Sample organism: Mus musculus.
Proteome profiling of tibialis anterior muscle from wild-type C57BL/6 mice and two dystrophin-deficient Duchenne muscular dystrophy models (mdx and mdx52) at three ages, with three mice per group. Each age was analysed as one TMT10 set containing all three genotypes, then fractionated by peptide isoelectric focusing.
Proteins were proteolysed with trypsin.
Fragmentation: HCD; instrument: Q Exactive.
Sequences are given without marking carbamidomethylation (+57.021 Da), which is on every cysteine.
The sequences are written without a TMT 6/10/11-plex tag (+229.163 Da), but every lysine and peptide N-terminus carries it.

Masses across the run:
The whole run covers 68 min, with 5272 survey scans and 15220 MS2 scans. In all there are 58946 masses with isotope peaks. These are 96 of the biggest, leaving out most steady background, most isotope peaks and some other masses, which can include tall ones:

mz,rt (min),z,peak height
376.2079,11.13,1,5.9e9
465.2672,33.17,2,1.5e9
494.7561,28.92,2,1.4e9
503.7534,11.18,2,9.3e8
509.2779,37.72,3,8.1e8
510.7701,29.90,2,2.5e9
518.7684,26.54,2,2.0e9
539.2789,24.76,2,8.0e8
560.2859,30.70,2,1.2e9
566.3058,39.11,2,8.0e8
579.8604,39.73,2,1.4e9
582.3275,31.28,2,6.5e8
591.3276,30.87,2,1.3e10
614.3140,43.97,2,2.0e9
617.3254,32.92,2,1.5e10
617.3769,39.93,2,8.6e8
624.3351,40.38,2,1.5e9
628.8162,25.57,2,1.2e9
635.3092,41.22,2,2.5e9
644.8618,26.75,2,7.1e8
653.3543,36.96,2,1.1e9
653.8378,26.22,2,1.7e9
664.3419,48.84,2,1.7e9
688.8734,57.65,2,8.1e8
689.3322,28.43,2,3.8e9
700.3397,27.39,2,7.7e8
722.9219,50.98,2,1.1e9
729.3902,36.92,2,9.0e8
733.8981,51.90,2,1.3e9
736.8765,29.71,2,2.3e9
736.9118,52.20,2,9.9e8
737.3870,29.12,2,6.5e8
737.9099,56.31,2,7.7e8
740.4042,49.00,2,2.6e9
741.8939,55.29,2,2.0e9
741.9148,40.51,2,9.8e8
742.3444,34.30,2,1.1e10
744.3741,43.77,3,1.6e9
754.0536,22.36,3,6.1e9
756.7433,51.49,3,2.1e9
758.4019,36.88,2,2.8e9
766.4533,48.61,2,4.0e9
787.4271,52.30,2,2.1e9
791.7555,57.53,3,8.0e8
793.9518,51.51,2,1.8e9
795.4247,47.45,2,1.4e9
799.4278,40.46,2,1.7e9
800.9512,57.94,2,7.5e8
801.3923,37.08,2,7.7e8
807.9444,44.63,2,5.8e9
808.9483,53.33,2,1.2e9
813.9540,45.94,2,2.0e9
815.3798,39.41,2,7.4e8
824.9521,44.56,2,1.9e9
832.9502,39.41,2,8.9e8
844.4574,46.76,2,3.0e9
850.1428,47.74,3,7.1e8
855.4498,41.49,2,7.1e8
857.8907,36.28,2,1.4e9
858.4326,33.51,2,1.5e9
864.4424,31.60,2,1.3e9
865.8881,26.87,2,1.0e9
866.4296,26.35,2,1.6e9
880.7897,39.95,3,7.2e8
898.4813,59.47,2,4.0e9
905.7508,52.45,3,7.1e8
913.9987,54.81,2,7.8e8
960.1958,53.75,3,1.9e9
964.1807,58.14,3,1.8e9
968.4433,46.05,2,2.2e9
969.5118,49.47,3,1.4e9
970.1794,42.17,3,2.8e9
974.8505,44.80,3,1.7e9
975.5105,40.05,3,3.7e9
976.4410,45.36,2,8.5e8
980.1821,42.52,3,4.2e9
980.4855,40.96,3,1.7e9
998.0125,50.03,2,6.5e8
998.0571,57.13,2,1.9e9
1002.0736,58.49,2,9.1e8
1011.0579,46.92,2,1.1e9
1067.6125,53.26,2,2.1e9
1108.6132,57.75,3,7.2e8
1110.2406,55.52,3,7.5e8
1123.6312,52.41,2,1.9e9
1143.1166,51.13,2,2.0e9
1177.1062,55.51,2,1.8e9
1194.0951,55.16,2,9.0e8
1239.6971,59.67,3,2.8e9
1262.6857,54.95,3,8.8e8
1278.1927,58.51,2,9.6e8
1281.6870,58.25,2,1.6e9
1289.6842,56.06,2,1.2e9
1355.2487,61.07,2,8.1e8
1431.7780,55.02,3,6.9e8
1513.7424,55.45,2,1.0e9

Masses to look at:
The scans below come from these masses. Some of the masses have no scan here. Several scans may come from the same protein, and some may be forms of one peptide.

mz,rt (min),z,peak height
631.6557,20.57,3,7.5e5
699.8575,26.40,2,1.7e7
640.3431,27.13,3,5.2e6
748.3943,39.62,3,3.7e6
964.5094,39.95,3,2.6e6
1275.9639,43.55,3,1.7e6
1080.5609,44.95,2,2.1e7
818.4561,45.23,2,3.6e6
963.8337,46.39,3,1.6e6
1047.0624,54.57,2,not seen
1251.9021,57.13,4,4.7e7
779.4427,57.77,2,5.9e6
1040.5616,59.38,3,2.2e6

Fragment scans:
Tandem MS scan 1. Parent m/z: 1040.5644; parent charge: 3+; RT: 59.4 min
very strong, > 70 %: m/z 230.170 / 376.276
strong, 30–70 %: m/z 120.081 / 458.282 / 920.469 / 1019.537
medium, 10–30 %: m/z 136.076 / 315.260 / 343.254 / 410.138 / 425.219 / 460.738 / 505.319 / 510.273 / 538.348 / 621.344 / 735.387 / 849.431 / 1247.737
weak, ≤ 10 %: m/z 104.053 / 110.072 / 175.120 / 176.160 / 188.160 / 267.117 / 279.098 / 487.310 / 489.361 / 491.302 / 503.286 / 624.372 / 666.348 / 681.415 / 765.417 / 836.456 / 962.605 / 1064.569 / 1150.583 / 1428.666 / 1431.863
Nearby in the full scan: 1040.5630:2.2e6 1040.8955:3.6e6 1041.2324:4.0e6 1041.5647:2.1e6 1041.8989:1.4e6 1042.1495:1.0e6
Peptide: LDYNNAVMYDFLALGDINKDK
Confidence: confident
Fragment ions: imm(M) at 104.05 | imm(F) at 120.08 | imm(Y) at 136.08 | cleaved tag at 230.17 | DY internal at 279.10 | a1 at 315.26 | b1 at 343.25 | y1 at 376.28 | MYD internal at 410.14 | b2 at 458.28 | y2 at 491.30 | y5++ at 538.35 | b3 at 621.34 | y7++ at 624.37 | b4 at 735.39 | b5 at 849.43 | b6 at 920.47 | y4 at 962.61 | b7 at 1019.54 | b8 at 1150.58 | y7 at 1247.74 | b10 at 1428.67 | y9 at 1431.86

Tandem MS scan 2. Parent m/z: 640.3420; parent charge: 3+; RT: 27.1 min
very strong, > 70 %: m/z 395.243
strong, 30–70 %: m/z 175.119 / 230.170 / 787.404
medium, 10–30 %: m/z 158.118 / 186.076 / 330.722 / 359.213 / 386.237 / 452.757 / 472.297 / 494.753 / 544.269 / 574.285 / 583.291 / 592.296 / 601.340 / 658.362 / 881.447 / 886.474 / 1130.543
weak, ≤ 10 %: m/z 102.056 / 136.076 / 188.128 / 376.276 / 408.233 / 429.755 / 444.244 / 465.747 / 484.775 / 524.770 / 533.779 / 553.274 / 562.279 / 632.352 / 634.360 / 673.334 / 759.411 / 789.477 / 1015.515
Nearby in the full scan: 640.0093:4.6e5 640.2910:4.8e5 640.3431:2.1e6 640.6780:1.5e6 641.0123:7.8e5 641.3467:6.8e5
Peptide: ELEGEVEN[+0.9840]EQKR
Confidence: confident
Fragment ions: imm(E) at 102.06 | y1 at 175.12 | cleaved tag at 230.17 | y3++ at 330.72 | b1 at 359.21 | y4-H2O++ at 386.24 | y4++ at 395.24 | y5-NH3++ at 444.24 | y5++ at 452.76 | b2 at 472.30 | b3 at 601.34 | b4 at 658.36 | a5 at 759.41 | b5 at 787.40 | y4 at 789.48 | b6 at 886.47 | b7 at 1015.52 | b8 at 1130.54

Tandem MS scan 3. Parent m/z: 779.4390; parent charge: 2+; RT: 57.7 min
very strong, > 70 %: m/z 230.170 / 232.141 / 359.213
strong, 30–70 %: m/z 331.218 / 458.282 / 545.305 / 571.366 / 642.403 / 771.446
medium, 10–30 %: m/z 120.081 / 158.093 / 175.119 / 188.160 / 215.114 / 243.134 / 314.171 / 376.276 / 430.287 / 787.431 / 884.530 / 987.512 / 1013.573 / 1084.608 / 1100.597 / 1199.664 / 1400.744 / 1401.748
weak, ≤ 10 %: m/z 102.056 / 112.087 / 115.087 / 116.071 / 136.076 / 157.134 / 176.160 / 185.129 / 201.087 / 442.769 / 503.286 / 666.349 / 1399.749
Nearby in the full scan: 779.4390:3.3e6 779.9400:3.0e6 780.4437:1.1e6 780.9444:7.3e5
Peptide: EVLAELEALEGR
Confidence: confident
Fragment ions: imm(E) at 102.06 | imm(R-NH3) at 112.09 | LA-CO internal at 157.13 | y1-NH3 at 158.09 | y1 at 175.12 | LA internal at 185.13 | AE internal at 201.09 | y2-NH3 at 215.11 | cleaved tag at 230.17 | y2 at 232.14 | EL internal at 243.13 | LAE internal at 314.17 | a1 at 331.22 | b1 at 359.21 | a2 at 430.29 | b2 at 458.28 | y5 at 545.31 | b3 at 571.37 | b4 at 642.40 | b5 at 771.45 | y7 at 787.43 | b6 at 884.53 | y9 at 987.51 | b7 at 1013.57 | b8 at 1084.61 | y10 at 1100.60 | y11 at 1199.66

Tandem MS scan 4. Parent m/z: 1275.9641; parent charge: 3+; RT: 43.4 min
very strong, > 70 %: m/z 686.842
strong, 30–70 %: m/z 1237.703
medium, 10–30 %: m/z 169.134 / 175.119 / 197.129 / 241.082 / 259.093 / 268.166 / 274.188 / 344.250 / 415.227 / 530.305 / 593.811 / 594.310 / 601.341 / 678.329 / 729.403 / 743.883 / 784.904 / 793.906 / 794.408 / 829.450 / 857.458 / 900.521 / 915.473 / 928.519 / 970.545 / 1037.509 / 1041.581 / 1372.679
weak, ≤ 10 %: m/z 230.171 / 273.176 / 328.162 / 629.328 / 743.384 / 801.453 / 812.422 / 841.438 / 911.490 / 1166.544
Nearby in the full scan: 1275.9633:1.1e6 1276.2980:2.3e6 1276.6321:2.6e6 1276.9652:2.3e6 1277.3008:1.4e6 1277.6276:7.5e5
Peptide: RGNNSAVGSNADLTIEEDEEEEPVALQQAQQVR
Confidence: confident
Fragment ions: PV-CO internal at 169.13 | y1 at 175.12 | PV internal at 197.13 | cleaved tag at 230.17 | EE-H2O internal at 241.08 | EE internal at 259.09 | PVA internal at 268.17 | y2 at 274.19 | QQA internal at 328.16 | b6++ at 415.23 | y4 at 530.31 | b10++ at 593.81 | b10++ iso1 at 594.31 | y5 at 601.34 | b11++ at 629.33 | b12-NH3++ at 678.33 | b12++ at 686.84 | y6 at 729.40 | b13++ at 743.38 | b14-H2O++ at 784.90 | b14++ at 793.91 | b14++ iso1 at 794.41 | a6 at 801.45 | b6-NH3 at 812.42 | b6 at 829.45 | b15-H2O++ at 841.44 | y7 at 857.46 | a7 at 900.52 | b7-NH3 at 911.49 | b7 at 928.52 | y8 at 970.55 | y9 at 1041.58 | y11 at 1237.70 | b12 at 1372.68

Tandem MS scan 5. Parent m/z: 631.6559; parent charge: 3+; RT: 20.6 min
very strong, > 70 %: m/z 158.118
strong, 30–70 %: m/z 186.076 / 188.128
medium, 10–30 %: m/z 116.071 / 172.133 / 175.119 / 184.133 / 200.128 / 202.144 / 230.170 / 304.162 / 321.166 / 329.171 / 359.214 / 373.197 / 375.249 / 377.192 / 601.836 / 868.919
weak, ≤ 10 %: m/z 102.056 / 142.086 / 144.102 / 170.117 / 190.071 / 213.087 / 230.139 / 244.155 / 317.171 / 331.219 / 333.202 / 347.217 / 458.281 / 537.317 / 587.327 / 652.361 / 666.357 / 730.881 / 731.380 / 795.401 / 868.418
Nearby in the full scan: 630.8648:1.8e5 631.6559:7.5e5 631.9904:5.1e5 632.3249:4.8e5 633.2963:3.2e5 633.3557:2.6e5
Peptide: EVEEKEEEEER
Confidence: confident
Fragment ions: imm(E) at 102.06 | y1 at 175.12 | cleaved tag at 230.17 | y2 at 304.16 | a1 at 331.22 | b1 at 359.21 | b2 at 458.28 | b5++ at 537.32 | b3 at 587.33 | b6++ at 601.84 | b7++ at 666.36 | b8++ at 730.88 | b8++ iso1 at 731.38 | b9++ at 795.40

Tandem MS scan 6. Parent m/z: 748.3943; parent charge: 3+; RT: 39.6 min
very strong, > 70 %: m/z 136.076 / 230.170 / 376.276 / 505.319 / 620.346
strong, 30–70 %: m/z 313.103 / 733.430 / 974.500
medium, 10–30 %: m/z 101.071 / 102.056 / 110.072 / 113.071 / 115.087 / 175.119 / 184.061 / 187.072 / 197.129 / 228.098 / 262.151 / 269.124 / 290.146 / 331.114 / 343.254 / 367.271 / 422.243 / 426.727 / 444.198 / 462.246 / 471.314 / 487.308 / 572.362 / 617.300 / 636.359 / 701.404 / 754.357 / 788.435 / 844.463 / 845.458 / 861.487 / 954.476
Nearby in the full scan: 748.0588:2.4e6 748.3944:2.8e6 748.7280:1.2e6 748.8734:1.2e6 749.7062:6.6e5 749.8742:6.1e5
Peptide: LQTESGEYSRQLDEK picked at isotope +2
Confidence: tentative
Could also be: LQTESGEYSRQ[+0.9840]LDEK picked at isotope +1 (tentative)
Fragment ions, taking the likeliest candidate: imm(Q) at 101.07 | imm(E) at 102.06 | imm(Y) at 136.08 | GE internal at 187.07 | cleaved tag at 230.17 | b1 at 343.25 | y1 at 376.28 | y5-H2O++ at 422.24 | b2 at 471.31 | y2-H2O at 487.31 | y2 at 505.32 | b3 at 572.36 | y3 at 620.35 | b4 at 701.40 | y4 at 733.43 | b5 at 788.44 | y5-NH3 at 844.46 | b6 at 845.46 | y5 at 861.49 | b7 at 974.50

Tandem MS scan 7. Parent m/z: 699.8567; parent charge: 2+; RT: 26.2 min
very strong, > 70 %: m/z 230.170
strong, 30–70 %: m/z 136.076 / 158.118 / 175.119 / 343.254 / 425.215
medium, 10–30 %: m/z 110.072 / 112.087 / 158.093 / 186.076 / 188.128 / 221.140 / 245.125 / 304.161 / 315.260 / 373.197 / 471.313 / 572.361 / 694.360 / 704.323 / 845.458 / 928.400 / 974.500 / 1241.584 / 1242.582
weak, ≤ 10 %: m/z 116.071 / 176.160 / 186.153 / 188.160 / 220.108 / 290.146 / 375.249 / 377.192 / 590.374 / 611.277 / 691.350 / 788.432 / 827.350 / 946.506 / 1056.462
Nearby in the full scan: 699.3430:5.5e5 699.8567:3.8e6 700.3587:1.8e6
Peptide: LQTESGEYSR
Confidence: confident
Fragment ions: imm(R-NH3) at 112.09 | imm(Y) at 136.08 | y1-NH3 at 158.09 | y1 at 175.12 | cleaved tag at 230.17 | y2-NH3 at 245.13 | a1 at 315.26 | b1 at 343.25 | y3 at 425.22 | b2 at 471.31 | b3 at 572.36 | y5 at 611.28 | parent-NH3++ at 691.35 | b5 at 788.43 | y7 at 827.35 | b6 at 845.46 | y8 at 928.40 | a7 at 946.51 | b7 at 974.50 | y9 at 1056.46

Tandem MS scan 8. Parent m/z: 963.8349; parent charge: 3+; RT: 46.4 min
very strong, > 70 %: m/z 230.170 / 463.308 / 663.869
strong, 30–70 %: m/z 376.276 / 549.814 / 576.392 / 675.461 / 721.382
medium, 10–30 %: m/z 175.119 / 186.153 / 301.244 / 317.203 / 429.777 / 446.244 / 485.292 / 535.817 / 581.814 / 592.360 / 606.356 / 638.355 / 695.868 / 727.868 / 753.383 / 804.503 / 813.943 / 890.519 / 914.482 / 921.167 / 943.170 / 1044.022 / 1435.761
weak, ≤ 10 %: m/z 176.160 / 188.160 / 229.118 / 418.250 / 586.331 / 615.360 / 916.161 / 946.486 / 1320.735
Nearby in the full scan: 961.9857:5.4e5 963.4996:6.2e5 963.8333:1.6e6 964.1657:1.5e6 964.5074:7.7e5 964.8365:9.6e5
Peptide: SEM[+15.9949]KM[+15.9949]EIDDLASNMEVISK
Confidence: confident
Fragment ions: cleaved tag at 230.17 | b1 at 317.20 | y1 at 376.28 | a2 at 418.25 | b2 at 446.24 | y2 at 463.31 | y3 at 576.39 | y4 at 675.46 | b8++ at 727.87 | y5 at 804.50 | y10 at 1320.74 | y11 at 1435.76

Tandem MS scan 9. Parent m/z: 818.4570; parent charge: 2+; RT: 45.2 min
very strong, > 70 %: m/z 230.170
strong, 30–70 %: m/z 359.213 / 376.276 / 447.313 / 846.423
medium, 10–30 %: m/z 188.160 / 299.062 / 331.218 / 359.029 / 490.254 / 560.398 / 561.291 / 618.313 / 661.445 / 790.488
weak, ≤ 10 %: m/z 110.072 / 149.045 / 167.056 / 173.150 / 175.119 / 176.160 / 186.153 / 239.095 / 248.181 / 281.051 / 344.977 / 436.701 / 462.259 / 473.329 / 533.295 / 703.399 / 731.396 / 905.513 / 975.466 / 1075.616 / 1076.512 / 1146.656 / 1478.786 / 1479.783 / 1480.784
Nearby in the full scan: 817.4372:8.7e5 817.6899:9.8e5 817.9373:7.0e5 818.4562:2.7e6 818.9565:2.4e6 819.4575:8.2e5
Peptide: EMAGLDETIAK
Confidence: confident
Fragment ions: cleaved tag at 230.17 | a1 at 331.22 | b1 at 359.21 | y1 at 376.28 | y2 at 447.31 | a2 at 462.26 | b2 at 490.25 | a3 at 533.30 | y3 at 560.40 | b3 at 561.29 | b4 at 618.31 | y4 at 661.45 | a5 at 703.40 | b5 at 731.40 | y5 at 790.49 | b6 at 846.42 | y6 at 905.51 | b7 at 975.47 | y8 at 1075.62 | b8 at 1076.51 | y9 at 1146.66

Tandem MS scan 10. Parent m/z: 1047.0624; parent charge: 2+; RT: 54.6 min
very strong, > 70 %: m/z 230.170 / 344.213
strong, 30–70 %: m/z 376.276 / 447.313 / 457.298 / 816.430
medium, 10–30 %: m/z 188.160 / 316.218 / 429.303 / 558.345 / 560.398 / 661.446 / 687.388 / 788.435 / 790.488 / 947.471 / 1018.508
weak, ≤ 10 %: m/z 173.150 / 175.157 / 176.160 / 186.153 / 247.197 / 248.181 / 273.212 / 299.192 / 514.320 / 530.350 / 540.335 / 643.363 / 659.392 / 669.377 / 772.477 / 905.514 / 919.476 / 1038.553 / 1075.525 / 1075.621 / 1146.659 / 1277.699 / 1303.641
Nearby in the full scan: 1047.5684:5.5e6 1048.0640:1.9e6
Against scan 9, the neutral mass is about 457.21 Da heavier. Shared peaks include scan 9's y1, y2, y3, y4, y5, y6, y8 and y9. Moved by the same mass: scan 9's b1 to 816.43 (b5 here), b2 to 947.47 (b6 here), b3 to 1018.51 (b7 here), b4 to 1075.53 (b8 here), b6 to 1303.64 (b10 here).
Peptide: NLTEEMAGLDETIAK
Confidence: confident
Fragment ions: cleaved tag at 230.17 | a1 at 316.22 | b1 at 344.21 | y1 at 376.28 | a2 at 429.30 | y2 at 447.31 | b2 at 457.30 | a3 at 530.35 | b3-H2O at 540.34 | b3 at 558.35 | y3 at 560.40 | a4 at 659.39 | y4 at 661.45 | b4-H2O at 669.38 | b4 at 687.39 | y5-H2O at 772.48 | a5 at 788.44 | y5 at 790.49 | b5 at 816.43 | y6 at 905.51 | a6 at 919.48 | b6 at 947.47 | b7 at 1018.51 | parent-NH3++ at 1038.55 | b8 at 1075.53 | y8 at 1075.62 | y9 at 1146.66 | y10 at 1277.70 | b10 at 1303.64

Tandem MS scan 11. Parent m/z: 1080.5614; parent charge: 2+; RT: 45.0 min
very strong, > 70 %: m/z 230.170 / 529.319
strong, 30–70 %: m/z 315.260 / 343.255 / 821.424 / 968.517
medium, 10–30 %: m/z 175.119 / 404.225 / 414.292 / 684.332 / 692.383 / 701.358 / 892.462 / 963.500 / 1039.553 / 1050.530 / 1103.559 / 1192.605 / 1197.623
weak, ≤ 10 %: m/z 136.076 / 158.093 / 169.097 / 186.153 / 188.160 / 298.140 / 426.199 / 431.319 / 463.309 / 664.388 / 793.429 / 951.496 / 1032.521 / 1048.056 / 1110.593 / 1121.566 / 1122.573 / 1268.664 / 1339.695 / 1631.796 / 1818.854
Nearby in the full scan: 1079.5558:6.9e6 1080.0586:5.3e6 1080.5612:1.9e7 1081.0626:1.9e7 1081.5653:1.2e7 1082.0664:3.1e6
Peptide: IADYEAASAAPGIPAEQTR
Confidence: confident
Fragment ions: imm(Y) at 136.08 | y1-NH3 at 158.09 | AP internal at 169.10 | y1 at 175.12 | cleaved tag at 230.17 | PAE internal at 298.14 | a1 at 315.26 | b1 at 343.26 | y3 at 404.23 | b2 at 414.29 | PAEQ internal at 426.20 | b3 at 529.32 | a4 at 664.39 | y6-NH3 at 684.33 | b4 at 692.38 | y6 at 701.36 | a5 at 793.43 | b5 at 821.42 | b6 at 892.46 | y9-NH3 at 951.50 | b7 at 963.50 | y9 at 968.52 | b8-H2O at 1032.52 | y10 at 1039.55 | b8 at 1050.53 | b9-H2O at 1103.56 | y11 at 1110.59 | b9 at 1121.57 | b9 iso1 at 1122.57 | b10 at 1192.61 | y12 at 1197.62 | y13 at 1268.66 | y14 at 1339.70 | y16 at 1631.80

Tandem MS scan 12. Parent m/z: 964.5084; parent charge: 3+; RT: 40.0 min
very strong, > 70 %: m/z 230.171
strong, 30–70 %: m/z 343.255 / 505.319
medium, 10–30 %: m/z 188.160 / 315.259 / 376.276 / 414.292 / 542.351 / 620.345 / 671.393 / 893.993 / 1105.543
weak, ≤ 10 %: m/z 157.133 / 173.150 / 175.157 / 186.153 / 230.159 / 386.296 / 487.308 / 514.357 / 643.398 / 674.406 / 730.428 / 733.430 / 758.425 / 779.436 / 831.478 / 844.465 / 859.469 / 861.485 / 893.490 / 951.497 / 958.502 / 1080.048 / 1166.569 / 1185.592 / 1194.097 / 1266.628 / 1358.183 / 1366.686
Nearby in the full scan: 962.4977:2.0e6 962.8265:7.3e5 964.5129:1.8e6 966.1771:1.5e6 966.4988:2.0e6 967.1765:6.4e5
Peptide: LAQESTMDVEN[-17.0265]DKQQLDEK
Confidence: doubtful
Could also be: LAQESTMDVENDKQQ[-17.0265]LDEK (doubtful); LAQESTMDVENDKQ[-17.0265]QLDEK (doubtful)
Fragment ions, taking the likeliest candidate: cleaved tag at 230.17 | a1 at 315.26 | b1 at 343.26 | y1 at 376.28 | a2 at 386.30 | b2 at 414.29 | y2-H2O at 487.31 | y2 at 505.32 | a3 at 514.36 | b3 at 542.35 | y3 at 620.35 | a4 at 643.40 | b4 at 671.39 | a5 at 730.43 | y4 at 733.43 | b5 at 758.43 | a6 at 831.48 | b6 at 859.47 | y5 at 861.49 | y12++ at 951.50 | parent-H2O+++ at 958.50 | b15++ at 1080.05 | b8 at 1105.54 | y16-H2O++ at 1166.57 | b17-NH3++ at 1185.59 | b17++ at 1194.10

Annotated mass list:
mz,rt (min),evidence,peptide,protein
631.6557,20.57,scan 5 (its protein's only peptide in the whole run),EVEEKEEEEER,Sh3bp5 (rests on one peptide)
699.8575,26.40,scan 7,LQTESGEYSR,Myh1
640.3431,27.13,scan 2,ELEGEVEN[+0.9840]EQKR,Myh1 (or a close relative)
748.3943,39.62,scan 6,LQTESGEYSRQLDEK picked at isotope +2 (uncertain),Myh1
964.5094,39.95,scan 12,LAQESTMDVEN[-17.0265]DKQQLDEK (only a guess),"Myh1, if the peptide is right"
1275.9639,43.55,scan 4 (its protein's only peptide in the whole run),RGNNSAVGSNADLTIEEDEEEEPVALQQAQQVR,Cavin2 (rests on one peptide)
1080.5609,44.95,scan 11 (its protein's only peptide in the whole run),IADYEAASAAPGIPAEQTR,Timm10b (rests on one peptide)
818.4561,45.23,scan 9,EMAGLDETIAK,Myh1 (or a close relative)
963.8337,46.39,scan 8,SEM[+15.9949]KM[+15.9949]EIDDLASNMEVISK,Myh1
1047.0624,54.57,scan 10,NLTEEMAGLDETIAK,Myh1 (or a close relative)
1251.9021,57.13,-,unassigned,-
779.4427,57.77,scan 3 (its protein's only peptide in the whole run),EVLAELEALEGR,Pck2 (rests on one peptide)
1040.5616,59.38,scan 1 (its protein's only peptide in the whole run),LDYNNAVMYDFLALGDINKDK,Fam234a (rests on one peptide)

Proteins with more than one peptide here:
- Scans 2, 6, 7, 8, 9 and 10: 6 peptides of Myosin-1 (Myh1, Q5SX40). These scans cover residues 984-998, 1229-1247, 1287-1301 and 1828-1839 of its 1942 residues. 3 of the peptides could also come from a close relative. Scan 12 may belong here too.